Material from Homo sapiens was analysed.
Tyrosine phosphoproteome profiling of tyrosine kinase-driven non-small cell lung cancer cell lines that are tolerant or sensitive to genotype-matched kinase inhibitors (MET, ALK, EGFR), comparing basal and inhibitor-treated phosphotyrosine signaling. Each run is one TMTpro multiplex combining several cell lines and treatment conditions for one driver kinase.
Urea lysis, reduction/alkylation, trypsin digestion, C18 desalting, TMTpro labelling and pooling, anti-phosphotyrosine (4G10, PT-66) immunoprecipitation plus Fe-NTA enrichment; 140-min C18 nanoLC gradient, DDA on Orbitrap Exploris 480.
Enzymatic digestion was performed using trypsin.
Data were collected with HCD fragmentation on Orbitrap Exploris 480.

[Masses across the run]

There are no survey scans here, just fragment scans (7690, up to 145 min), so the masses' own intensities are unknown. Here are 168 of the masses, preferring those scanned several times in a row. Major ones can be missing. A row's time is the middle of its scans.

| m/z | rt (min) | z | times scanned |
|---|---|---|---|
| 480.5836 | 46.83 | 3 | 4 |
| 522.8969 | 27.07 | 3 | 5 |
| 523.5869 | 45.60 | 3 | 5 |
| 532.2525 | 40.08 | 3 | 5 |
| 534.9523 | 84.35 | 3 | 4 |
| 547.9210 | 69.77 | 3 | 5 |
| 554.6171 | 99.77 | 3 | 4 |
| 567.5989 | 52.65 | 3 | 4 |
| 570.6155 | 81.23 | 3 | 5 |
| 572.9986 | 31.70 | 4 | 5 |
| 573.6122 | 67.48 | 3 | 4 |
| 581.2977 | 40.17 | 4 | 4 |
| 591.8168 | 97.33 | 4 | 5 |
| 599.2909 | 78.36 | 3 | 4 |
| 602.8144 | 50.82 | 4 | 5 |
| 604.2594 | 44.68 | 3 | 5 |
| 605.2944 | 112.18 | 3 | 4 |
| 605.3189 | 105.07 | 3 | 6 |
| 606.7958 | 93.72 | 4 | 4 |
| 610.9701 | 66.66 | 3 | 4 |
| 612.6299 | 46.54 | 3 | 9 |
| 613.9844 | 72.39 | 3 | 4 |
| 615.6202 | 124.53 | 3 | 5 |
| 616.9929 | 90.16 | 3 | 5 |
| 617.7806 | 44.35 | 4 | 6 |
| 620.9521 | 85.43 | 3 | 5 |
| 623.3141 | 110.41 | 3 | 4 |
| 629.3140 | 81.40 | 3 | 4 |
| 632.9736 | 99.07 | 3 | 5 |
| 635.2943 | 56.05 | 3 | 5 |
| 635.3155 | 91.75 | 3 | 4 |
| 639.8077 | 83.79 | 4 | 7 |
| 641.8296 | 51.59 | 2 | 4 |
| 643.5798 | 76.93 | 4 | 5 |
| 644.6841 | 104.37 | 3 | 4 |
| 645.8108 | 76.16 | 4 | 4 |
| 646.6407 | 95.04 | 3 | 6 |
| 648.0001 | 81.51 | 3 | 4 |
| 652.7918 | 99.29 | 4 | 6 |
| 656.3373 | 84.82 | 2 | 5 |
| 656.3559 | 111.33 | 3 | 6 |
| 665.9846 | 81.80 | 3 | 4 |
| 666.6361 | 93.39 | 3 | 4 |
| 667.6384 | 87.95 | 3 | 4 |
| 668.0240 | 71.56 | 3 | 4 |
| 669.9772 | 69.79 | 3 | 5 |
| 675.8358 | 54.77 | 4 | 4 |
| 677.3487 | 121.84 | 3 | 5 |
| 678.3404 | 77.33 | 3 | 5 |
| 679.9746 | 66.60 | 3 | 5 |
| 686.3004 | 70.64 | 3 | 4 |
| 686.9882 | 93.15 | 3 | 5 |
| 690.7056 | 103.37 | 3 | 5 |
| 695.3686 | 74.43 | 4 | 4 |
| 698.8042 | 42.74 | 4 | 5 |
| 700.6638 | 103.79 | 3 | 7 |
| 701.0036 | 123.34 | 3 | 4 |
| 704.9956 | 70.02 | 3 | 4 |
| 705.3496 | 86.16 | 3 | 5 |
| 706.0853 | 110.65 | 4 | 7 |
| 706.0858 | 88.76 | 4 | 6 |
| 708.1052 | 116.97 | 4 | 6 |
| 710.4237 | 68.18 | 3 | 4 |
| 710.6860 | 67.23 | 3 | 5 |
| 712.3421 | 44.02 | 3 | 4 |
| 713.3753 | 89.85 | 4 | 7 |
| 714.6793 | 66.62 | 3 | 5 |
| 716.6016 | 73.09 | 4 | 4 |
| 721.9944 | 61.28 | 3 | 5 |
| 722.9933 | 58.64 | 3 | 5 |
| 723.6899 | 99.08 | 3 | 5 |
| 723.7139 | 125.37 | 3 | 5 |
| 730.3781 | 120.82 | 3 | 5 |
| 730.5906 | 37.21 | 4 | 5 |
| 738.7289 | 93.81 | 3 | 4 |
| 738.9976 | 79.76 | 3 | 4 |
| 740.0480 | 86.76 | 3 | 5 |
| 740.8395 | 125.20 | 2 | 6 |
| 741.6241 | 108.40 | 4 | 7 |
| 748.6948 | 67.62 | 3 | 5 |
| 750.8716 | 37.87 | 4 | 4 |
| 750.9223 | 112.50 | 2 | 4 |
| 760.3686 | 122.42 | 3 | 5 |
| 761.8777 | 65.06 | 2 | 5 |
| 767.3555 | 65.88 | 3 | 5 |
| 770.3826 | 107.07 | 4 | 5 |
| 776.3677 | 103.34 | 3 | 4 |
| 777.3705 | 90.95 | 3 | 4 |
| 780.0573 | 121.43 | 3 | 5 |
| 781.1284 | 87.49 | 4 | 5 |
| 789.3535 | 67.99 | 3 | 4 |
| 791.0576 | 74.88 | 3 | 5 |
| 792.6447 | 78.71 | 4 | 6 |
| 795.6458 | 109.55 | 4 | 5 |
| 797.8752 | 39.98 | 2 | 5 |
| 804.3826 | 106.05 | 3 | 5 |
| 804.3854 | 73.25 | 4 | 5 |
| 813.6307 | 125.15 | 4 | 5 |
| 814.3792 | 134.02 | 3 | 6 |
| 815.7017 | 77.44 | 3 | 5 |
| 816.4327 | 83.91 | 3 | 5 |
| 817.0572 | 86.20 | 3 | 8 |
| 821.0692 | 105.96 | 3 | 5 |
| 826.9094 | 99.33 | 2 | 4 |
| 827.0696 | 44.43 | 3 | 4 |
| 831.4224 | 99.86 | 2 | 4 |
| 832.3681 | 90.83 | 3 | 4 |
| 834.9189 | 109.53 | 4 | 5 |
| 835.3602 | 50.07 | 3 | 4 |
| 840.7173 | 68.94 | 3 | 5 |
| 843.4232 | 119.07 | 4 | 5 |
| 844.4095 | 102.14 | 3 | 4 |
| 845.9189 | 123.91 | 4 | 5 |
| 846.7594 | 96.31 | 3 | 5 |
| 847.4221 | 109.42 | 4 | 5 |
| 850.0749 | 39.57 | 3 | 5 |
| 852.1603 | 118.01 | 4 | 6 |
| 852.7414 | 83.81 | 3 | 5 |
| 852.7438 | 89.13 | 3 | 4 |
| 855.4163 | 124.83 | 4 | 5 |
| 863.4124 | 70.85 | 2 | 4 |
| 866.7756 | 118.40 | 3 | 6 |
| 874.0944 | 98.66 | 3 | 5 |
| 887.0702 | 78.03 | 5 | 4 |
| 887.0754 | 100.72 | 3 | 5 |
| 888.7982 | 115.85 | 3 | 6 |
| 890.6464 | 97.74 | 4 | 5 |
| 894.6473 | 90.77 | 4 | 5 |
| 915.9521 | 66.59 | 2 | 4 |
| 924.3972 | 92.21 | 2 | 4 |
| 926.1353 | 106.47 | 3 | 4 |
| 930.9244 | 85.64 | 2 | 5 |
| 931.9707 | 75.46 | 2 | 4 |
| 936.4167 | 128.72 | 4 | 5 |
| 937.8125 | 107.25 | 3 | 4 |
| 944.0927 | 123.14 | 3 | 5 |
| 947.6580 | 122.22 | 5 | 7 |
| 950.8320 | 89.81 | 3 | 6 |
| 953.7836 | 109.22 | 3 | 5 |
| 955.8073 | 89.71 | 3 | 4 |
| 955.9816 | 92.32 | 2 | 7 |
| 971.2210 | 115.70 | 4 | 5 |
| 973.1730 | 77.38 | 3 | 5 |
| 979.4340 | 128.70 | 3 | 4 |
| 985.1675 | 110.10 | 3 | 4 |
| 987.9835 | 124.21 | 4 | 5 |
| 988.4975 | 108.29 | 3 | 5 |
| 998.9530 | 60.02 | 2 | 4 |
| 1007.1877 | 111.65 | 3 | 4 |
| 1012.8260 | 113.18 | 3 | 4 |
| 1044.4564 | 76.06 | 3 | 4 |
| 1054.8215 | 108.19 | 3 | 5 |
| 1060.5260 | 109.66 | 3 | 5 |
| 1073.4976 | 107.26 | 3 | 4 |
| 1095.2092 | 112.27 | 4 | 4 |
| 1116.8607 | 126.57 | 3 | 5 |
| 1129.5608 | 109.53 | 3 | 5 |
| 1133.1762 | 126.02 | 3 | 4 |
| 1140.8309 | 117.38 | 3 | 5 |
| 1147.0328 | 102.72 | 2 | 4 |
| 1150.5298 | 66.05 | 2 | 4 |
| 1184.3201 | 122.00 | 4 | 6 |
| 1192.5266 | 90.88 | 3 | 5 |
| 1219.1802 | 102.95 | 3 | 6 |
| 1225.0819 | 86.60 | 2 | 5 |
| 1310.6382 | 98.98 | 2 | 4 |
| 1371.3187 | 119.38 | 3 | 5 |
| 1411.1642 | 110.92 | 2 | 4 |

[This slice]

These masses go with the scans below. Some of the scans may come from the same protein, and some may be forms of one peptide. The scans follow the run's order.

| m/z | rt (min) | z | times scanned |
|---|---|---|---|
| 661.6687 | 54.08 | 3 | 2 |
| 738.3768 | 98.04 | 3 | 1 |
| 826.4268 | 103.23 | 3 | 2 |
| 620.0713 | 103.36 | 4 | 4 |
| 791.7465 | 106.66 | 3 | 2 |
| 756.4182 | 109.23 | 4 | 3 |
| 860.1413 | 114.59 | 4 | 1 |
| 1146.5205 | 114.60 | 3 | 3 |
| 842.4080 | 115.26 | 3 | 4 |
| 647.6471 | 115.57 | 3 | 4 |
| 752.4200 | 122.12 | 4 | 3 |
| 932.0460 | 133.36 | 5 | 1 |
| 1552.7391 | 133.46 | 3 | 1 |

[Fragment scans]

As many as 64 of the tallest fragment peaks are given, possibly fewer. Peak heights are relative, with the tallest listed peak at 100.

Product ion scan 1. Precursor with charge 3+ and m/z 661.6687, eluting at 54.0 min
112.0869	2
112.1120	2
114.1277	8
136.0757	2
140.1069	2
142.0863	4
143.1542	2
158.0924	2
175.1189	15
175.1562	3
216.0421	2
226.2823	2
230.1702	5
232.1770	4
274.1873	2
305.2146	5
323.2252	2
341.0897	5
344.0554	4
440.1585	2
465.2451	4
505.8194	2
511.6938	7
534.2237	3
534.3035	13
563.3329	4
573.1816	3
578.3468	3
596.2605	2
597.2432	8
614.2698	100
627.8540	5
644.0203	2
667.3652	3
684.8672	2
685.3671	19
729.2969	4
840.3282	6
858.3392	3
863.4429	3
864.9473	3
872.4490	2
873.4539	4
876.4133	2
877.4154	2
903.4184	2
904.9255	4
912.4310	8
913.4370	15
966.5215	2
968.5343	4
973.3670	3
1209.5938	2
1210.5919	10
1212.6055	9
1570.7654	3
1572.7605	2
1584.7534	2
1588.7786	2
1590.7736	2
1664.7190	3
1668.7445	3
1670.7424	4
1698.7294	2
Ion assignments:
  112.0869 imm(R-NH3)
  136.0757 imm(Y)
  158.0924 y1-NH3
  175.1189 y1
  216.0421 imm(Y(ph))
  274.1873 y2
  305.2146 whole tag
  341.0897 PY[Phospho] internal
  440.1585 PY[Phospho]V internal
  465.2451 b1
  505.8194 b3²⁺
  563.3329 b4²⁺
  596.2605 y4-H2O
  597.2432 y4-NH3
  614.2698 y4
  627.8540 b5²⁺
  685.3671 b6²⁺
  729.2969 y5
  840.3282 y6-H2O
  858.3392 y6
  973.3670 y7
Sequence: [TMTpro]-C[Carbamidomethyl]LK[TMTpro]DEDPY[Phospho]VR, confident, 99%
Source protein: AP-2 complex subunit beta (AP2B1, P63010) (or a close relative)

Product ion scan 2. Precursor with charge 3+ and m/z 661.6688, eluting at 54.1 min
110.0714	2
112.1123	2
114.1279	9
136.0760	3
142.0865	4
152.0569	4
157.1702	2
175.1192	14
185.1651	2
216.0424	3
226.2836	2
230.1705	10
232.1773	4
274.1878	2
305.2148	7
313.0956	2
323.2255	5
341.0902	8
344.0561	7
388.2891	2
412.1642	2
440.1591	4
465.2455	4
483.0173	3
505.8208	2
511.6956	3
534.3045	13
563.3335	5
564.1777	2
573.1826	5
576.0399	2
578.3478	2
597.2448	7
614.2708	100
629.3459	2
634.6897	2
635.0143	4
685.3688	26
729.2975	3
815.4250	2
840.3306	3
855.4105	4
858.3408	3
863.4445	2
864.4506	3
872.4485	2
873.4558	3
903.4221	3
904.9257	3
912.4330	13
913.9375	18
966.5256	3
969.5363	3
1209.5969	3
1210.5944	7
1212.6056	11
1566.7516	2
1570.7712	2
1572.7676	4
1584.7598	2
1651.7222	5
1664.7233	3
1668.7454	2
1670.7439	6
Same precursor as scan 1 and at about the same time. Recurring here: scan 1's b3²⁺, b4²⁺, b6²⁺, y1, y2, y4, y5 and y6.
Ion assignments:
  136.0760 imm(Y)
  175.1192 y1
  216.0424 imm(Y(ph))
  274.1878 y2
  305.2148 whole tag
  313.0956 PY[Phospho]-CO internal
  341.0902 PY[Phospho] internal
  440.1591 PY[Phospho]V internal
  465.2455 b1
  505.8208 b3²⁺
  563.3335 b4²⁺
  597.2448 y4-NH3
  614.2708 y4
  685.3688 b6²⁺
  729.2975 y5
  840.3306 y6-H2O
  855.4105 b8²⁺
  858.3408 y6
Sequence: [TMTpro]-C[Carbamidomethyl]LK[TMTpro]DEDPY[Phospho]VR, confident, 99%
Source protein: AP-2 complex subunit beta (AP2B1, P63010) (or a close relative)

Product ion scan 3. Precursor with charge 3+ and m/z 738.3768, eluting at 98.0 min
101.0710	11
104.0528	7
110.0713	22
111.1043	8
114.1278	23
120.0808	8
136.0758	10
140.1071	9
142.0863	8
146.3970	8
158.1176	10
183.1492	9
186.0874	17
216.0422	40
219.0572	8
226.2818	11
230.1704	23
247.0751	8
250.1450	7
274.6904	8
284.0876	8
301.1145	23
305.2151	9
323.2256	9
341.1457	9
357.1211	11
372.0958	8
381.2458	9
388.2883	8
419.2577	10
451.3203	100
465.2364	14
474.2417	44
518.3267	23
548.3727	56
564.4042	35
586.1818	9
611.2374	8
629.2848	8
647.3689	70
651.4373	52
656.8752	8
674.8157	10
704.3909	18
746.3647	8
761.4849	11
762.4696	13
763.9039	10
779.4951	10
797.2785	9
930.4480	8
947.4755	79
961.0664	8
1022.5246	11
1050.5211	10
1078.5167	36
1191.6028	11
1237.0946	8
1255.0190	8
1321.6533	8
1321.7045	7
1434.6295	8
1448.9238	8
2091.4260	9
Ion assignments:
  101.0710 imm(Q)
  104.0528 imm(M)
  136.0758 imm(Y)
  186.0874 GQ internal
  216.0422 imm(Y(ph))
  247.0751 DM internal
  301.1145 GQD internal
  305.2151 whole tag
  357.1211 LY[Phospho] internal
  372.0958 Y[Phospho]Q internal
  381.2458 y4-H2O²⁺
  419.2577 b1
  451.3203 y1
  518.3267 b2
  564.4042 y2
  647.3689 b3
  651.4373 y3
  704.3909 b4
  746.3647 y9-H2O²⁺
  761.4849 y4-H2O
  762.4696 y4-NH3
  779.4951 y4
  930.4480 b6-NH3
  947.4755 b6
  1022.5246 y5
  1050.5211 a7
  1078.5167 b7
  1191.6028 b8
  1434.6295 b9
Sequence: [TMTpro]-NVEGQDMLY[Phospho]QSLK[TMTpro], confident, 99%
Source protein: AP-2 complex subunit beta (AP2B1, P63010) (or a close relative)

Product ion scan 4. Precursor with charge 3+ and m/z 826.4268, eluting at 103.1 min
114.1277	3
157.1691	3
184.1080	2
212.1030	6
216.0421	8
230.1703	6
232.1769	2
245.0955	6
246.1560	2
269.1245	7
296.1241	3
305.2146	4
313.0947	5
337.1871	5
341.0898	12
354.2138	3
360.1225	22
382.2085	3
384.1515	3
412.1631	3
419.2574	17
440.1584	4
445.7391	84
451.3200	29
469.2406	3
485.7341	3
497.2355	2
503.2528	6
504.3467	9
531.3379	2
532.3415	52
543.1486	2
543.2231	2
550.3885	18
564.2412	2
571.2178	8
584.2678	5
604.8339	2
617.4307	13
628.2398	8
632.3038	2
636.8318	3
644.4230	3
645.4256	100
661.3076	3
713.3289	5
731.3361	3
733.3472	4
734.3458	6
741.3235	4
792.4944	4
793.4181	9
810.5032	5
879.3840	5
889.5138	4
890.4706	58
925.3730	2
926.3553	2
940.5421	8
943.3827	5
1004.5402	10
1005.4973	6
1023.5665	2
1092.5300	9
Ion assignments:
  184.1080 PN-CO internal
  212.1030 PN internal
  216.0421 imm(Y(ph))
  245.0955 PM[Oxidation] internal
  269.1245 PNG internal
  305.2146 whole tag
  313.0947 PY[Phospho]-CO internal
  341.0898 PY[Phospho] internal
  360.1225 PM[Oxidation]D internal
  382.2085 PNGL internal
  384.1515 DPNG internal
  419.2574 b1
  440.1584 PY[Phospho]V internal
  445.7391 y4²⁺
  451.3200 y1
  469.2406 PNGLS internal
  503.2528 y5²⁺
  504.3467 a2
  532.3415 b2
  543.1486 SDPY[Phospho] internal
  550.3885 y2
  571.2178 PM[Oxidation]DPN internal
  584.2678 PNGLSD internal
  617.4307 a3
  628.2398 PM[Oxidation]DPNG internal
  645.4256 b3
  793.4181 y3
  889.5138 b5
  890.4706 y4
  940.5421 b6-CH4SO
  1004.5402 b6
  1005.4973 y5
  1092.5300 y6
Sequence: [TMTpro]-NLIPM[Oxidation]DPNGLSDPY[Phospho]VK[TMTpro], confident, 99%
Source protein: Protein kinase C alpha type (PRKCA, P17252) (or a close relative)

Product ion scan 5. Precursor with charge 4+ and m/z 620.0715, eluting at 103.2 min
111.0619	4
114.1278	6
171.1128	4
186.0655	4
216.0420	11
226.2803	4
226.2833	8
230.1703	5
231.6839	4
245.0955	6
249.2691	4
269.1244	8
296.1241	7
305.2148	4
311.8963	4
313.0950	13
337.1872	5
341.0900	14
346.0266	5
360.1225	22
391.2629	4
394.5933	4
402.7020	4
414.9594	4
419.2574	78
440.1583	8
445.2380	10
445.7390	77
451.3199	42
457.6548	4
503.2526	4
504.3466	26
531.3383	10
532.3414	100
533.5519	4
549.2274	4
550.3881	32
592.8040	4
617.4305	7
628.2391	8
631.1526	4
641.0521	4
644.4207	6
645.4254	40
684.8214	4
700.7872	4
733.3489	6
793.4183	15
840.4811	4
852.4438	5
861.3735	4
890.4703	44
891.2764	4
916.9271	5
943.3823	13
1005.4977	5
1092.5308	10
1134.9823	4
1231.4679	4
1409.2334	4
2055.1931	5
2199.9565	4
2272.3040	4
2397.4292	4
The same neutral mass as scan 4, in a different charge state and at about the same time. The peaks in common include that scan's y1, y2, y3, y4, y4²⁺, y5, y5²⁺ and y6.
Ion assignments:
  171.1128 GL internal
  216.0420 imm(Y(ph))
  245.0955 PM[Oxidation] internal
  269.1244 PNG internal
  305.2148 whole tag
  313.0950 PY[Phospho]-CO internal
  341.0900 PY[Phospho] internal
  360.1225 PM[Oxidation]D internal
  391.2629 a1
  419.2574 b1
  440.1583 PY[Phospho]V internal
  445.7390 y4²⁺
  451.3199 y1
  503.2526 y5²⁺
  504.3466 a2
  532.3414 b2
  550.3881 y2
  617.4305 a3
  628.2391 PM[Oxidation]DPNG internal
  645.4254 b3
  793.4183 y3
  890.4703 y4
  916.9271 y13²⁺
  1005.4977 y5
  1092.5308 y6
Sequence: [TMTpro]-NLIPM[Oxidation]DPNGLSDPY[Phospho]VK[TMTpro], confident, 99%
Source protein: Protein kinase C alpha type (PRKCA, P17252) (or a close relative)

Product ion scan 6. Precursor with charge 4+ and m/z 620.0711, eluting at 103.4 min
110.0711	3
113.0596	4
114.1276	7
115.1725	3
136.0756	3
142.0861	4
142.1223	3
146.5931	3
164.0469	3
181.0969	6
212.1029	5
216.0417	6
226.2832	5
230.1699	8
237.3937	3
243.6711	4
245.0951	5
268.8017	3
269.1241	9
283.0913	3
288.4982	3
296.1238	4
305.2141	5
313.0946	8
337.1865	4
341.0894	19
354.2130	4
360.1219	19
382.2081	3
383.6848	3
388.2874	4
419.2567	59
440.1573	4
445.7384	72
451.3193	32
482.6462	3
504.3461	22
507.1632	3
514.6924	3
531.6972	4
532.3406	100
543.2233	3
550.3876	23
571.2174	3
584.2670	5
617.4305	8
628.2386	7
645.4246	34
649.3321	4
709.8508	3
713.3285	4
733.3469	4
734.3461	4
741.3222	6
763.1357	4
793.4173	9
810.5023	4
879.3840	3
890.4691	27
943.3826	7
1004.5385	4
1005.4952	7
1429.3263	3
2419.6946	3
The same precursor as scan 5 and at about the same time. Shared peaks include scan 5's b2, b3, y1, y2, y3, y4, y4²⁺ and y5.
Ion assignments:
  136.0756 imm(Y)
  212.1029 PN internal
  216.0417 imm(Y(ph))
  245.0951 PM[Oxidation] internal
  269.1241 PNG internal
  305.2141 whole tag
  313.0946 PY[Phospho]-CO internal
  341.0894 PY[Phospho] internal
  360.1219 PM[Oxidation]D internal
  382.2081 PNGL internal
  419.2567 b1
  440.1573 PY[Phospho]V internal
  445.7384 y4²⁺
  451.3193 y1
  504.3461 a2
  532.3406 b2
  550.3876 y2
  571.2174 PM[Oxidation]DPN internal
  584.2670 PNGLSD internal
  617.4305 a3
  628.2386 PM[Oxidation]DPNG internal
  645.4246 b3
  793.4173 y3
  890.4691 y4
  1004.5385 b6
  1005.4952 y5
Sequence: [TMTpro]-NLIPM[Oxidation]DPNGLSDPY[Phospho]VK[TMTpro], confident, 99%
Source protein: Protein kinase C alpha type (PRKCA, P17252) (or a close relative)

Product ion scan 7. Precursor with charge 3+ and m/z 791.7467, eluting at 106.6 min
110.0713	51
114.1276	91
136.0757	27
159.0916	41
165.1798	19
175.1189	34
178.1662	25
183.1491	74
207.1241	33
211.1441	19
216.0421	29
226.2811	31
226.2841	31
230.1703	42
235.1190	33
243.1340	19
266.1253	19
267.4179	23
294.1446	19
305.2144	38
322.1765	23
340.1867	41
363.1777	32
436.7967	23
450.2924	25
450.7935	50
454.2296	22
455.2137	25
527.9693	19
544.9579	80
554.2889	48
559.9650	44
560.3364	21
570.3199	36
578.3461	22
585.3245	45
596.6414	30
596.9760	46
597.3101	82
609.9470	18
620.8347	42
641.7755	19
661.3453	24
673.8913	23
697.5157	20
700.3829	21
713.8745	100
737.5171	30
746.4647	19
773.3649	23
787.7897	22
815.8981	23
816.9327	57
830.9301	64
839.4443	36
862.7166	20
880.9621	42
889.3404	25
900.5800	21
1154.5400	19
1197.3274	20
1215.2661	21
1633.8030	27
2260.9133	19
Ion assignments:
  110.0713 imm(H)
  136.0757 imm(Y)
  159.0916 imm(W)
  216.0421 imm(Y(ph))
  305.2144 whole tag
  322.1765 PIE-H2O internal
  340.1867 PIE internal
  363.1777 PHQ internal
  450.7935 b2²⁺
  454.2296 PIEN internal
  585.3245 y5
  620.8347 b4²⁺
  713.8745 b5²⁺
  737.5171 b1
  830.9301 b7²⁺
  889.3404 PY[Phospho]WPHQ internal
  900.5800 b2
Sequence: [TMTpro]-K[TMTpro]YPY[Phospho]WPHQPIENL, confident, 98%
Source protein: ATP synthase peripheral stalk subunit d, mitochondrial (ATP5PD, O75947)

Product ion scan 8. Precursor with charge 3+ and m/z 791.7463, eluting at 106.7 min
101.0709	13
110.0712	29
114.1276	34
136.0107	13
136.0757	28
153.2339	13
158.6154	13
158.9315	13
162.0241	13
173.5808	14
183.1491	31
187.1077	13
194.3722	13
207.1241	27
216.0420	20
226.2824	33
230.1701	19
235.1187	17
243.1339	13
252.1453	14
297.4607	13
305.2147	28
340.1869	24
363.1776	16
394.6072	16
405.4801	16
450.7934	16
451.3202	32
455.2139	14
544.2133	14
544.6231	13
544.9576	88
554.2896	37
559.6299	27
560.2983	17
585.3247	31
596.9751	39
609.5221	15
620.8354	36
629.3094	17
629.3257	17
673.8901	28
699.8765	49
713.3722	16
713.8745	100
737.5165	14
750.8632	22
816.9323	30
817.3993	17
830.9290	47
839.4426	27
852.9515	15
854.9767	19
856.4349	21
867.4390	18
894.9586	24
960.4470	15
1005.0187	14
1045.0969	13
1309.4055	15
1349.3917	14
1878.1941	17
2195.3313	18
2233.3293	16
Same precursor as scan 7 and at about the same time. The peaks in common include scan 7's b1, b2²⁺, b4²⁺, b5²⁺, b7²⁺ and y5.
Ion assignments:
  101.0709 imm(Q)
  110.0712 imm(H)
  136.0757 imm(Y)
  216.0420 imm(Y(ph))
  305.2147 whole tag
  340.1869 PIE internal
  363.1776 PHQ internal
  450.7934 b2²⁺
  585.3247 y5
  620.8354 b4²⁺
  713.8745 b5²⁺
  737.5165 b1
  830.9290 b7²⁺
  894.9586 b8²⁺
Sequence: [TMTpro]-K[TMTpro]YPY[Phospho]WPHQPIENL, fairly confident, 95%
Source protein: ATP synthase peripheral stalk subunit d, mitochondrial (ATP5PD, O75947)

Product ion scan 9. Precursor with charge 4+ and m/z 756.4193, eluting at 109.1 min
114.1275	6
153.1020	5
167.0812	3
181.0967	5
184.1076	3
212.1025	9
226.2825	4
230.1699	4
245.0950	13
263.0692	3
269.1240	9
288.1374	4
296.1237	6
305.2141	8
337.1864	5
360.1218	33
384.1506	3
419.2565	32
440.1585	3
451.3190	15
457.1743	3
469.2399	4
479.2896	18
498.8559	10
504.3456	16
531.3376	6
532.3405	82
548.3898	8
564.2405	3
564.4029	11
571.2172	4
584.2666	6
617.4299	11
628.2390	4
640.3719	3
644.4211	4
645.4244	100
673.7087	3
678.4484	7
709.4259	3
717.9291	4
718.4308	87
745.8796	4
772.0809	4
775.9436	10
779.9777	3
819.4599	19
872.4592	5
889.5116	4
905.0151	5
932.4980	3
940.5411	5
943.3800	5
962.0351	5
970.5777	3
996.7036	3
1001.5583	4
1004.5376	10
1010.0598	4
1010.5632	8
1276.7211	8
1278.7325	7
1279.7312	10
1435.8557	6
Compared with scan 4, the neutral mass is about 545.39 Da heavier. The peaks in common include scan 4's b1, b2, b3, b5, b6 and y1. Moved by the same mass, divided by the ion's charge: scan 4's y4 to 1435.8557 (y6 here), y4²⁺ to 718.4308 (y6²⁺ here), y5²⁺ to 775.9436 (y7²⁺ here).
Ion assignments:
  184.1076 PN-CO internal
  212.1025 PN internal
  245.0950 PM[Oxidation] internal
  263.0692 M[Oxidation]D internal
  269.1240 PNG internal
  305.2141 whole tag
  360.1218 PM[Oxidation]D internal
  384.1506 DPNG internal
  419.2565 b1
  440.1585 PY[Phospho]V internal
  451.3190 y1
  457.1743 PM[Oxidation]DP internal
  469.2399 PNGLS internal
  479.2896 y6³⁺
  498.8559 y3²⁺
  504.3456 a2
  532.3405 b2
  548.3898 y4²⁺
  564.4029 y2
  571.2172 PM[Oxidation]DPN internal
  584.2666 PNGLSD internal
  617.4299 a3
  628.2390 PM[Oxidation]DPNG internal
  645.4244 b3
  673.7087 y12³⁺
  718.4308 y6²⁺
  775.9436 y7²⁺
  819.4599 y8²⁺
  872.4592 PY[Phospho]VK[TMTpro] internal
  889.5116 b5
  940.5411 b6-CH4SO
  996.7036 y3
  1004.5376 b6
  1010.0598 y12²⁺
  1010.5632 y12²⁺ isotope
  1435.8557 y6
Sequence: [TMTpro]-NLIPM[Oxidation]DPNGLSDPY[Phospho]VK[TMTpro]LK[TMTpro], confident, 99%
Source protein: Protein kinase C alpha type (PRKCA, P17252) (or a close relative)

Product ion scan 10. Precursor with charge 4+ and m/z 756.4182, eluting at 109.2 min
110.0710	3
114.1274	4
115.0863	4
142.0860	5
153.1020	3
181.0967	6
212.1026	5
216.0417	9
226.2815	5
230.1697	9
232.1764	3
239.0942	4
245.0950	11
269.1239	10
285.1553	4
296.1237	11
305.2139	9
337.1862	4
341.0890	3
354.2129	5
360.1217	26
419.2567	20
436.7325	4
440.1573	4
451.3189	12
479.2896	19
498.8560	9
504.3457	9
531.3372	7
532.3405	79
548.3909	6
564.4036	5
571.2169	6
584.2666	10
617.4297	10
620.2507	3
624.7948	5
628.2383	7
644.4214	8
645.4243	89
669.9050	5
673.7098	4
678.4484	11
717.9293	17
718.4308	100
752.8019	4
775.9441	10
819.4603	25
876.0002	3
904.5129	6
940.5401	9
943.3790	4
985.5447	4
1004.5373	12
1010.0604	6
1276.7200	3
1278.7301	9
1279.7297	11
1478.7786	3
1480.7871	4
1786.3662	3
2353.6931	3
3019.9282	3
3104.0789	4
The same precursor as scan 9 and at about the same time. The peaks in common include that scan's y3²⁺, y4²⁺, y6²⁺, y6³⁺, y7²⁺, y8²⁺, y12²⁺ and y12³⁺.
Ion assignments:
  212.1026 PN internal
  216.0417 imm(Y(ph))
  245.0950 PM[Oxidation] internal
  269.1239 PNG internal
  285.1553 NGL internal
  305.2139 whole tag
  341.0890 PY[Phospho] internal
  360.1217 PM[Oxidation]D internal
  419.2567 b1
  440.1573 PY[Phospho]V internal
  451.3189 y1
  479.2896 y6³⁺
  498.8560 y3²⁺
  504.3457 a2
  532.3405 b2
  548.3909 y4²⁺
  564.4036 y2
  571.2169 PM[Oxidation]DPN internal
  584.2666 PNGLSD internal
  617.4297 a3
  628.2383 PM[Oxidation]DPNG internal
  645.4243 b3
  669.9050 y5²⁺
  673.7098 y12³⁺
  718.4308 y6²⁺
  775.9441 y7²⁺
  819.4603 y8²⁺
  876.0002 y9²⁺
  904.5129 y10²⁺
  940.5401 b6-CH4SO
  985.5447 PY[Phospho]VK[TMTpro]L internal
  1004.5373 b6
  1010.0604 y12²⁺
Sequence: [TMTpro]-NLIPM[Oxidation]DPNGLSDPY[Phospho]VK[TMTpro]LK[TMTpro], confident, 99%
Source protein: Protein kinase C alpha type (PRKCA, P17252) (or a close relative)

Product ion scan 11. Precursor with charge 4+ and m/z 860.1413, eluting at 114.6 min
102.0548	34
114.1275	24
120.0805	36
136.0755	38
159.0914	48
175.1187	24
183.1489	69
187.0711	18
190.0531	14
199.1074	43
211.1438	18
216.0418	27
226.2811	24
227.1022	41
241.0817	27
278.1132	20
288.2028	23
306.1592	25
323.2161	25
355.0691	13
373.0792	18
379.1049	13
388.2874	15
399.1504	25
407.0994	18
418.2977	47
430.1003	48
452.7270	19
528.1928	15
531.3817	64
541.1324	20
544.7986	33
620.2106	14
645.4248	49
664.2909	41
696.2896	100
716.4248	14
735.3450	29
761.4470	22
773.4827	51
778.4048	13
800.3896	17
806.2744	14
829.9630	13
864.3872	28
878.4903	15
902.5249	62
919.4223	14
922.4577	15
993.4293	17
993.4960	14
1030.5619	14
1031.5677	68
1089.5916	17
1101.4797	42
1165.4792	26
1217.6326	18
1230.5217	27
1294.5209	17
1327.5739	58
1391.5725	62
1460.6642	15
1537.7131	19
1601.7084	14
Ion assignments:
  102.0548 imm(E)
  136.0755 imm(Y)
  175.1187 y1
  183.1489 PI-CO internal
  187.0711 EG internal
  199.1074 PE-CO internal
  211.1438 PI internal
  216.0418 imm(Y(ph))
  227.1022 PE internal
  278.1132 YN internal
  288.2028 y2
  355.0691 EY[Phospho]-H2O internal
  373.0792 EY[Phospho] internal
  379.1049 Y[Phospho]Y-CO internal
  399.1504 PEGD internal
  407.0994 Y[Phospho]Y internal
  418.2977 b1
  430.1003 GEY[Phospho] internal
  528.1928 PEGDE internal
  531.3817 b2
  620.2106 Y[Phospho]YNV internal
  645.4248 b3
  664.2909 y12-CH4SO²⁺
  696.2896 y12²⁺
  735.3450 y6
  773.4827 b4
  800.3896 y7-CH4SO
  864.3872 y7
  902.5249 b5
  993.4293 y8
  1031.5677 b6
  1101.4797 y10-CH4SO
  1165.4792 y10
  1217.6326 b8
  1230.5217 y11-CH4SO
  1294.5209 y11
  1327.5739 y12-CH4SO
  1391.5725 y12
  1460.6642 b9
  1537.7131 y14-CH4SO
  1601.7084 y14
Sequence: [TMTpro]-LLNQEEGEY[Phospho]YNVPIPEGDEEGNM[Oxidation]ELR, leaning, 75%; alternatively [TMTpro]-LLNQEEGEYY[Phospho]NVPIPEGDEEGNM[Oxidation]ELR, doubtful, 20%
Source protein: Protein kinase C alpha type (PRKCA, P17252)

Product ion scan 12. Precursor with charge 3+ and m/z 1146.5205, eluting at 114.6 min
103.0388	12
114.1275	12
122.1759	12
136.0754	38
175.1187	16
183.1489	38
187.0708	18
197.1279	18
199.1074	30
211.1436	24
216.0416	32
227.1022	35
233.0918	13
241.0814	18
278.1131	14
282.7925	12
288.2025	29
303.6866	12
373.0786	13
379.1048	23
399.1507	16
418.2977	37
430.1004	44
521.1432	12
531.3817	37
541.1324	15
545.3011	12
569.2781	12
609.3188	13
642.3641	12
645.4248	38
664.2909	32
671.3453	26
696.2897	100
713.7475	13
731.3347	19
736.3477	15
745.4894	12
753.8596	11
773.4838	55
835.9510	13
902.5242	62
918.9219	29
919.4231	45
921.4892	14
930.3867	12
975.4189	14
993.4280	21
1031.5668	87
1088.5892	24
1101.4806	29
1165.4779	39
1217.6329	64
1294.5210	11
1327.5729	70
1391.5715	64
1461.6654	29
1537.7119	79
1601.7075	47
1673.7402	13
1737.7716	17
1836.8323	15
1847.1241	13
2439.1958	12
Ion assignments:
  136.0754 imm(Y)
  175.1187 y1
  183.1489 PI-CO internal
  187.0708 EG internal
  197.1279 VP internal
  199.1074 PE-CO internal
  211.1436 PI internal
  216.0416 imm(Y(ph))
  227.1022 PE internal
  278.1131 YN internal
  288.2025 y2
  373.0786 EY[Phospho] internal
  399.1507 PEGD internal
  418.2977 b1
  430.1004 GEY[Phospho] internal
  521.1432 Y[Phospho]YN internal
  531.3817 b2
  645.4248 b3
  664.2909 y12-CH4SO²⁺
  671.3453 y6-CH4SO
  696.2897 y12²⁺
  745.4894 a4
  773.4838 b4
  902.5242 b5
  975.4189 y8-H2O
  993.4280 y8
  1031.5668 b6
  1088.5892 b7
  1101.4806 y10-CH4SO
  1165.4779 y10
  1217.6329 b8
  1294.5210 y11
  1327.5729 y12-CH4SO
  1391.5715 y12
  1537.7119 y14-CH4SO
  1601.7075 y14
  1737.7716 b11
  1836.8323 b12
Sequence: [TMTpro]-LLNQEEGEY[Phospho]YNVPIPEGDEEGNM[Oxidation]ELR, tentative, 55%; alternatively [TMTpro]-LLNQEEGEYY[Phospho]NVPIPEGDEEGNM[Oxidation]ELR, tentative, 45%
Source protein: Protein kinase C alpha type (PRKCA, P17252)

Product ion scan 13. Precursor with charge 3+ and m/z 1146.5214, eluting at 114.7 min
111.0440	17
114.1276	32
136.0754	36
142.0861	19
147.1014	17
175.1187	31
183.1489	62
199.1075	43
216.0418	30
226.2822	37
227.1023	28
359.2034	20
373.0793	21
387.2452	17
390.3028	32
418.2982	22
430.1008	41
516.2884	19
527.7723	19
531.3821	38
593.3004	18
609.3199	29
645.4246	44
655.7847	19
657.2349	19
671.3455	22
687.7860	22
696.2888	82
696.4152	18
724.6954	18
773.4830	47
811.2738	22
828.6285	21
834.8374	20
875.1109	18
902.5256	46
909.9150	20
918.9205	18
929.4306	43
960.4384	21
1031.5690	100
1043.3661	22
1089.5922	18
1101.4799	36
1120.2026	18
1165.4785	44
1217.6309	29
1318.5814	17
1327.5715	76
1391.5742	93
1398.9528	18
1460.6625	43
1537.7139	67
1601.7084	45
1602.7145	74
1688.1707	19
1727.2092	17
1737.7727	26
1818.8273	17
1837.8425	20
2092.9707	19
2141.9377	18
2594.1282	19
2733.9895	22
Ion assignments:
  136.0754 imm(Y)
  175.1187 y1
  216.0418 imm(Y(ph))
  390.3028 a1
  418.2982 b1
  430.1008 GEY[Phospho] internal
  531.3821 b2
  645.4246 b3
  657.2349 PEGDEE internal
  671.3455 y6-CH4SO
  696.2888 y12²⁺
  773.4830 b4
  902.5256 b5
  929.4306 y8-CH4SO
  1031.5690 b6
  1101.4799 y10-CH4SO
  1165.4785 y10
  1217.6309 b8
  1327.5715 y12-CH4SO
  1391.5742 y12
  1460.6625 b9
  1537.7139 y14-CH4SO
  1601.7084 y14
  1602.7145 y14 isotope
  1737.7727 b11
  1818.8273 b12-H2O
Sequence: [TMTpro]-LLNQEEGEY[Phospho]YNVPIPEGDEEGNM[Oxidation]ELR, confident, 98%
Source protein: Protein kinase C alpha type (PRKCA, P17252)

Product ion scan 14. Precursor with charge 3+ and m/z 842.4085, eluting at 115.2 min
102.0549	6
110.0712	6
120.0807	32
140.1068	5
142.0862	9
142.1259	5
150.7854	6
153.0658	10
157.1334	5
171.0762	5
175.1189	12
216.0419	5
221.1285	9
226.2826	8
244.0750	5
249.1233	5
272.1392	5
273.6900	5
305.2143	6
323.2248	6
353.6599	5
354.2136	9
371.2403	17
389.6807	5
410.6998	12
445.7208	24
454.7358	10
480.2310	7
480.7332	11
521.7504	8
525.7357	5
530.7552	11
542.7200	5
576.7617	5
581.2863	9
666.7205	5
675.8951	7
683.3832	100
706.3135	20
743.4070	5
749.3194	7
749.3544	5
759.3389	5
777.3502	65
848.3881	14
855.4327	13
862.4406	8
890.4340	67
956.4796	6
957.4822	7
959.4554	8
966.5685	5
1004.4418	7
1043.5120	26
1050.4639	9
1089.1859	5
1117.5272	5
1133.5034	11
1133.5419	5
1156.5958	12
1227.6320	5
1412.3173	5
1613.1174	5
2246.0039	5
Ion assignments:
  120.0807 imm(F)
  175.1189 y1
  216.0419 imm(Y(ph))
  221.1285 TF-CO internal
  249.1233 TF internal
  305.2143 whole tag
  354.2136 y3-NH3
  371.2403 y3
  683.3832 y6
  706.3135 b3
  749.3544 a4
  759.3389 b4-H2O
  777.3502 b4
  855.4327 y8
  862.4406 a5
  890.4340 b5
  956.4796 y9
  1043.5120 y10
  1050.4639 b6
  1133.5034 b7-H2O
  1156.5958 y11
  1227.6320 y12
Sequence: [TMTpro]-SAY[Phospho]ALC[Carbamidomethyl]TFALSTGDPSQPVR, confident, 99%
Source protein: Inosine triphosphate pyrophosphatase (ITPA, Q9BY32)

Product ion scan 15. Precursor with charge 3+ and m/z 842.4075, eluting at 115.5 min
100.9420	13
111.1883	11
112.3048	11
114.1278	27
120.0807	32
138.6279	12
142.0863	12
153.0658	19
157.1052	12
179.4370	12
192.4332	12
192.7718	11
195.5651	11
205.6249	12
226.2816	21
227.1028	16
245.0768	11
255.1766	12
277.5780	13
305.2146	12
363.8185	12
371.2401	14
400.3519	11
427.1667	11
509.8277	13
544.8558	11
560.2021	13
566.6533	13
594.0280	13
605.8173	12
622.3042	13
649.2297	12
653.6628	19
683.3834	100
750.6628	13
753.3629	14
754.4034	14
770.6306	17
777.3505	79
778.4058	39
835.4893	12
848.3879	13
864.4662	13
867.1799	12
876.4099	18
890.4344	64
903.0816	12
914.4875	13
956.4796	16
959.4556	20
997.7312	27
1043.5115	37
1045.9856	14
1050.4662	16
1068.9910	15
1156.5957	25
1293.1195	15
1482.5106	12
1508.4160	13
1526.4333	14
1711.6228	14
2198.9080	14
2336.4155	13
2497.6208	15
Same precursor as scan 14 and at about the same time. Shared peaks include scan 14's b4, b5, b6, y3, y6, y9, y10 and y11.
Ion assignments:
  120.0807 imm(F)
  305.2146 whole tag
  371.2401 y3
  683.3834 y6
  777.3505 b4
  890.4344 b5
  956.4796 y9
  1043.5115 y10
  1050.4662 b6
  1156.5957 y11
Sequence: [TMTpro]-SAY[Phospho]ALC[Carbamidomethyl]TFALSTGDPSQPVR, fairly confident, 90%
Source protein: Inosine triphosphate pyrophosphatase (ITPA, Q9BY32)

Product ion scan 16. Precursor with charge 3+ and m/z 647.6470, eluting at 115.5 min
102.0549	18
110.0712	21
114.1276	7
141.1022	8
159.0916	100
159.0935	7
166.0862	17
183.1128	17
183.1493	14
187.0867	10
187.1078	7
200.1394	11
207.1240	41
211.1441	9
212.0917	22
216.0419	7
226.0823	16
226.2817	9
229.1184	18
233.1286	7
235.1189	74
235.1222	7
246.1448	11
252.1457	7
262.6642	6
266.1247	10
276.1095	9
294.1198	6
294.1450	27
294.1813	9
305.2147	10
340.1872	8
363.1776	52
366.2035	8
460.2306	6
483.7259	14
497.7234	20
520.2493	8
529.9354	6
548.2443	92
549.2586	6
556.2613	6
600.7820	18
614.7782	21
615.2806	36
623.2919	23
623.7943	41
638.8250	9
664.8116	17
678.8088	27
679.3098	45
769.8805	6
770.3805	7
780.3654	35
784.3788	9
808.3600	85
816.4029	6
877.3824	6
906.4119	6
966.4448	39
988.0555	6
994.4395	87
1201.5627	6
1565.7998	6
Ion assignments:
  102.0549 imm(E)
  110.0712 imm(H)
  159.0916 imm(W)
  216.0419 imm(Y(ph))
  229.1184 y2-NH3
  246.1448 y2
  305.2147 whole tag
  340.1872 PIE internal
  363.1776 PHQ internal
  460.2306 PHQP internal
  520.2493 a1
  548.2443 b1
  549.2586 WPHQ internal
  614.7782 b6²⁺
  678.8088 b7²⁺
  780.3654 a3
  808.3600 b3
  966.4448 a4
  994.4395 b4
Sequence: [TMTpro]-Y[Phospho]PYWPHQPIENL, confident, 99%
Source protein: ATP synthase peripheral stalk subunit d, mitochondrial (ATP5PD, O75947)

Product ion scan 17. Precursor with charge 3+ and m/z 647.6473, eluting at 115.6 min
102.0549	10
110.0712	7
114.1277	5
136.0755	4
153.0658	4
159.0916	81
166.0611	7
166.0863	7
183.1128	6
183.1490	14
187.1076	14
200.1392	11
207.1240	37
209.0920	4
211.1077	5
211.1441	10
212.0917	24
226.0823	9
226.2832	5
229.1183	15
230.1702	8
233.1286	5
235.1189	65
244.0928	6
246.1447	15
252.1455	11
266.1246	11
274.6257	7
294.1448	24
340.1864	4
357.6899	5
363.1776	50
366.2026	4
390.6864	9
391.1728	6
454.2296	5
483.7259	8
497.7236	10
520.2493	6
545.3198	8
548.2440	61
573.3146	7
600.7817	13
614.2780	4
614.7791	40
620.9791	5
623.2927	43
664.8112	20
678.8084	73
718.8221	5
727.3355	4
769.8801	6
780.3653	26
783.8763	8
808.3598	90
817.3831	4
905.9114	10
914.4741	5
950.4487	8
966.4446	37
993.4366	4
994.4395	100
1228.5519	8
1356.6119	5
Same precursor as scan 16 and at about the same time. The peaks in common include scan 16's b1, b3, b4, b6²⁺, b7²⁺ and y2.
Ion assignments:
  102.0549 imm(E)
  110.0712 imm(H)
  136.0755 imm(Y)
  159.0916 imm(W)
  183.1490 PI-CO internal
  207.1240 PH-CO internal
  211.1441 PI internal
  226.0823 EN-H2O internal
  229.1183 y2-NH3
  235.1189 PH internal
  244.0928 EN internal
  246.1447 y2
  266.1246 HQ internal
  340.1864 PIE internal
  363.1776 PHQ internal
  454.2296 PIEN internal
  520.2493 a1
  548.2440 b1
  573.3146 PHQPI internal
  614.7791 b6²⁺
  678.8084 b7²⁺
  718.8221 b8-NH3²⁺
  727.3355 b8²⁺
  780.3653 a3
  783.8763 b9²⁺
  808.3598 b3
  966.4446 a4
  994.4395 b4
  1228.5519 b6
  1356.6119 b7
Sequence: [TMTpro]-Y[Phospho]PYWPHQPIENL, confident, 99%
Source protein: ATP synthase peripheral stalk subunit d, mitochondrial (ATP5PD, O75947)

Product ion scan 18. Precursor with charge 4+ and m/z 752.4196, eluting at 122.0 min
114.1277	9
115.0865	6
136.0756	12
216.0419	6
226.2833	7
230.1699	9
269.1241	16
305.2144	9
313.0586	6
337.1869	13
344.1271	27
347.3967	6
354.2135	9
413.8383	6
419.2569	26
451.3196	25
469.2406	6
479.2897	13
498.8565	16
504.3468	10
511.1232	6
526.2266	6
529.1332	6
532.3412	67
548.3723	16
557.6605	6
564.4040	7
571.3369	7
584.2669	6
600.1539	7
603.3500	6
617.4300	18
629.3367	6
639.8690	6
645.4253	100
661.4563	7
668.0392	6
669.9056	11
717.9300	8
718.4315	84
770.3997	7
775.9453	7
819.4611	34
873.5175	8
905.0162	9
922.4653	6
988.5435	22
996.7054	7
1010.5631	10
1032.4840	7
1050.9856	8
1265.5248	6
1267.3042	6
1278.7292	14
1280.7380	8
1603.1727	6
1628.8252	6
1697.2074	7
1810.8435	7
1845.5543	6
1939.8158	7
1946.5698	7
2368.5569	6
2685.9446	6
Relative to scan 10, this peptide measures about 15.99 Da lighter. Recurring here: scan 10's y1, y2, y3²⁺, y5²⁺, y6²⁺, y6³⁺, y7²⁺ and y8²⁺. Moved by the same mass: scan 10's b6 to 988.5435.
Ion assignments:
  136.0756 imm(Y)
  216.0419 imm(Y(ph))
  269.1241 PNG internal
  305.2144 whole tag
  344.1271 PMD internal
  419.2569 b1
  451.3196 y1
  469.2406 PNGLS internal
  479.2897 y6³⁺
  498.8565 y3²⁺
  504.3468 a2
  532.3412 b2
  564.4040 y2
  584.2669 PNGLSD internal
  603.3500 y10³⁺
  617.4300 a3
  645.4253 b3
  669.9056 y5²⁺
  718.4315 y6²⁺
  775.9453 y7²⁺
  819.4611 y8²⁺
  873.5175 b5
  988.5435 b6
  996.7054 y3
Sequence: [TMTpro]-NLIPMDPNGLSDPY[Phospho]VK[TMTpro]LK[TMTpro], confident, 99%
Source protein: Protein kinase C alpha type (PRKCA, P17252) (or a close relative)

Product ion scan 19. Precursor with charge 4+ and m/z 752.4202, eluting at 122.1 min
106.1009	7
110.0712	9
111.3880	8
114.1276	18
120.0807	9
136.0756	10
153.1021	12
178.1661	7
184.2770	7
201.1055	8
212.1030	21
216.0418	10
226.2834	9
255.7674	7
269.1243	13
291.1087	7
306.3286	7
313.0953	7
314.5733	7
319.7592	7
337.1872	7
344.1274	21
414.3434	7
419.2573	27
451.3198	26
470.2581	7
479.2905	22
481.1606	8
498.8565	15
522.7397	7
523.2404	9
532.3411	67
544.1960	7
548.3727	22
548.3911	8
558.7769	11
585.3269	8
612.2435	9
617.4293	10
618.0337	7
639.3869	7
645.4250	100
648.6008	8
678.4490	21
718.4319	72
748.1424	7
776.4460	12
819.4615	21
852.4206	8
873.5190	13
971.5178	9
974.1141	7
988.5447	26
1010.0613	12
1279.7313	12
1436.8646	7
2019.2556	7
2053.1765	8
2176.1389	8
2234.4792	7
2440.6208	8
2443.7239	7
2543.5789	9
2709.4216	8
Same precursor as scan 18 and at about the same time. Recurring here: scan 18's b3, b5, b6, y1, y3²⁺, y6²⁺, y6³⁺ and y8²⁺.
Ion assignments:
  136.0756 imm(Y)
  212.1030 PN internal
  216.0418 imm(Y(ph))
  269.1243 PNG internal
  344.1274 PMD internal
  419.2573 b1
  451.3198 y1
  479.2905 y6³⁺
  498.8565 y3²⁺
  532.3411 b2
  548.3911 y4²⁺
  612.2435 PMDPNG internal
  617.4293 a3
  645.4250 b3
  718.4319 y6²⁺
  819.4615 y8²⁺
  873.5190 b5
  971.5178 b6-NH3
  988.5447 b6
  1010.0613 y12²⁺
Sequence: [TMTpro]-NLIPMDPNGLSDPY[Phospho]VK[TMTpro]LK[TMTpro], confident, 98%
Source protein: Protein kinase C alpha type (PRKCA, P17252) (or a close relative)

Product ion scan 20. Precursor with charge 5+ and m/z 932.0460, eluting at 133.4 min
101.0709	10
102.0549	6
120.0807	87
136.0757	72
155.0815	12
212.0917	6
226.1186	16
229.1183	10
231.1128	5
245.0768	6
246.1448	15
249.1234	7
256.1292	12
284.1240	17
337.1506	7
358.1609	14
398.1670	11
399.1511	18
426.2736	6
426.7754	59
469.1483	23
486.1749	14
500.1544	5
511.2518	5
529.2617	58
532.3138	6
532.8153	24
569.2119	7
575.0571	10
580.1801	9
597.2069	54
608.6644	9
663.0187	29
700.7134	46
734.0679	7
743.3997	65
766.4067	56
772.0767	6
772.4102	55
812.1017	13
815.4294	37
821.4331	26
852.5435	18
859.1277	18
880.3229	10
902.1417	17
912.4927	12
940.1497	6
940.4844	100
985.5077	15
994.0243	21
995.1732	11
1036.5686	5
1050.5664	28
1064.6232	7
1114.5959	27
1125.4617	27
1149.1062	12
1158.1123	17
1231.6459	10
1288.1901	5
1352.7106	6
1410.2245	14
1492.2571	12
Ion assignments:
  101.0709 imm(Q)
  102.0549 imm(E)
  120.0807 imm(F)
  136.0757 imm(Y)
  155.0815 PG internal
  226.1186 PQ internal
  229.1183 y2-NH3
  231.1128 TF-H2O internal
  245.0768 DE internal
  246.1448 y2
  249.1234 TF internal
  284.1240 PGE internal
  358.1609 y3-NH3
  398.1670 PGEN internal
  426.7754 b2²⁺
  469.1483 PQY[Phospho] internal
  500.1544 QY[Phospho]Q internal
  511.2518 y5-H2O
  529.2617 y5
  532.8153 b4²⁺
  597.2069 PQY[Phospho]Q internal
  608.6644 b10³⁺
  663.0187 b11³⁺
  700.7134 b12³⁺
  743.3997 b13³⁺
  772.4102 b14³⁺
  821.4331 b15³⁺
  852.5435 b2
  859.1277 b16³⁺
  902.1417 b17³⁺
  912.4927 b10²⁺
  940.4844 b18³⁺
  985.5077 b11-NH3²⁺
  994.0243 b11²⁺
  1050.5664 b12²⁺
  1064.6232 b4
  1114.5959 b13²⁺
  1125.4617 y9
  1149.1062 b14-H2O²⁺
  1158.1123 b14²⁺
  1231.6459 b15²⁺
  1288.1901 b16²⁺
  1352.7106 b17²⁺
  1410.2245 b18²⁺
Sequence: [TMTpro]-K[TMTpro]DPDERPTFEYIQSFLEDYFTATEPQY[Phospho]QPGENL, fairly confident, 90%
Source protein: Tyrosine-protein kinase Yes (YES1, P07947)

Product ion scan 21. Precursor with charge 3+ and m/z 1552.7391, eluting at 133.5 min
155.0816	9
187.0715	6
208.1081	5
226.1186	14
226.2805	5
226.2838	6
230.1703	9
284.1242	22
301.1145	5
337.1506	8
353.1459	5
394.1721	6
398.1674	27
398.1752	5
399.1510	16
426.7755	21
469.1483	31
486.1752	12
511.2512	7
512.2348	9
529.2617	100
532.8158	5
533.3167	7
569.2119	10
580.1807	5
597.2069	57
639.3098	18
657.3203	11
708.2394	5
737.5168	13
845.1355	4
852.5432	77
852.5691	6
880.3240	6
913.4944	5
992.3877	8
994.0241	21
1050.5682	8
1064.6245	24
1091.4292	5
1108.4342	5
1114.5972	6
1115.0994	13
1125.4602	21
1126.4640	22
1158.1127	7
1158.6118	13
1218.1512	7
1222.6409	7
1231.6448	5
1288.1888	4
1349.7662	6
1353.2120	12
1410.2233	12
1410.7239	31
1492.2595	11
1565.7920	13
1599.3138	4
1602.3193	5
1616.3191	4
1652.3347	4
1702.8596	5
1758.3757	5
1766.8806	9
The same neutral mass as scan 20, at another charge and at about the same time. Shared peaks include scan 20's b12²⁺, b13²⁺, b14²⁺, b15²⁺, b16²⁺, b18²⁺, y5 and y9.
Ion assignments:
  155.0816 PG internal
  187.0715 GE internal
  226.1186 PQ internal
  284.1242 PGE internal
  301.1145 GEN internal
  398.1674 PGEN internal
  426.7755 b2²⁺
  469.1483 PQY[Phospho] internal
  511.2512 y5-H2O
  512.2348 y5-NH3
  529.2617 y5
  532.8158 b4²⁺
  533.3167 b4²⁺ isotope
  597.2069 PQY[Phospho]Q internal
  639.3098 y6-H2O
  657.3203 y6
  737.5168 b1
  852.5432 b2
  994.0241 b11²⁺
  1050.5682 b12²⁺
  1064.6245 b4
  1108.4342 y9-NH3
  1114.5972 b13²⁺
  1115.0994 b13²⁺ isotope
  1125.4602 y9
  1126.4640 y9 isotope
  1158.1127 b14²⁺
  1158.6118 b14²⁺ isotope
  1222.6409 b15-H2O²⁺
  1231.6448 b15²⁺
  1288.1888 b16²⁺
  1349.7662 b6
  1410.2233 b18²⁺
  1410.7239 b18²⁺ isotope
Sequence: [TMTpro]-K[TMTpro]DPDERPTFEYIQSFLEDYFTATEPQY[Phospho]QPGENL, fairly confident, 90%
Source protein: Tyrosine-protein kinase Yes (YES1, P07947)

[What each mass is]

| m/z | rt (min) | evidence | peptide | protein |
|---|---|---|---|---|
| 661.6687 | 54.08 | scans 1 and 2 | [TMTpro]-C[Carbamidomethyl]LK[TMTpro]DEDPY[Phospho]VR | AP2B1 (or a close relative) |
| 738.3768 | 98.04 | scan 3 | [TMTpro]-NVEGQDMLY[Phospho]QSLK[TMTpro] | AP2B1 (or a close relative) |
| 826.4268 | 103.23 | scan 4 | [TMTpro]-NLIPM[Oxidation]DPNGLSDPY[Phospho]VK[TMTpro] | PRKCA (or a close relative) |
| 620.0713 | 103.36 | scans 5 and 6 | [TMTpro]-NLIPM[Oxidation]DPNGLSDPY[Phospho]VK[TMTpro] | PRKCA (or a close relative) |
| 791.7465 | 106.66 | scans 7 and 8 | [TMTpro]-K[TMTpro]YPY[Phospho]WPHQPIENL | ATP5PD |
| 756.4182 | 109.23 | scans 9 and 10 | [TMTpro]-NLIPM[Oxidation]DPNGLSDPY[Phospho]VK[TMTpro]LK[TMTpro] | PRKCA (or a close relative) |
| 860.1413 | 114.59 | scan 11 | [TMTpro]-LLNQEEGEY[Phospho]YNVPIPEGDEEGNM[Oxidation]ELR (site uncertain) | PRKCA |
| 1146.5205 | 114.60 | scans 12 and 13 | [TMTpro]-LLNQEEGEY[Phospho]YNVPIPEGDEEGNM[Oxidation]ELR | PRKCA |
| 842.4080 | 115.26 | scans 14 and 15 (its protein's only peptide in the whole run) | [TMTpro]-SAY[Phospho]ALC[Carbamidomethyl]TFALSTGDPSQPVR | ITPA (rests on one peptide) |
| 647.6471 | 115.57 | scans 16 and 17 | [TMTpro]-Y[Phospho]PYWPHQPIENL | ATP5PD |
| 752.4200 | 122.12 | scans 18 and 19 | [TMTpro]-NLIPMDPNGLSDPY[Phospho]VK[TMTpro]LK[TMTpro] | PRKCA (or a close relative) |
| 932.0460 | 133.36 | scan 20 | [TMTpro]-K[TMTpro]DPDERPTFEYIQSFLEDYFTATEPQY[Phospho]QPGENL | YES1 |
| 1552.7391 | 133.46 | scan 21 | [TMTpro]-K[TMTpro]DPDERPTFEYIQSFLEDYFTATEPQY[Phospho]QPGENL | YES1 |

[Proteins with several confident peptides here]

- Scans 1, 2 and 3: 2 peptides of AP-2 complex subunit beta (AP2B1, P63010). These scans cover residues 129-138 and 880-892 of its 937 residues. Each could also come from a close relative.
- Scans 4, 5, 6, 9, 10, 11, 12, 13, 18 and 19: 3 peptides of Protein kinase C alpha type (PRKCA, P17252). These scans cover residues 182-199 and 277-302 of its 672 residues. 2 of the peptides could also come from a close relative.
- Scans 7, 8, 16 and 17: 2 peptides of ATP synthase peripheral stalk subunit d, mitochondrial (ATP5PD, O75947). These scans cover residues 149-161 of its 161 residues.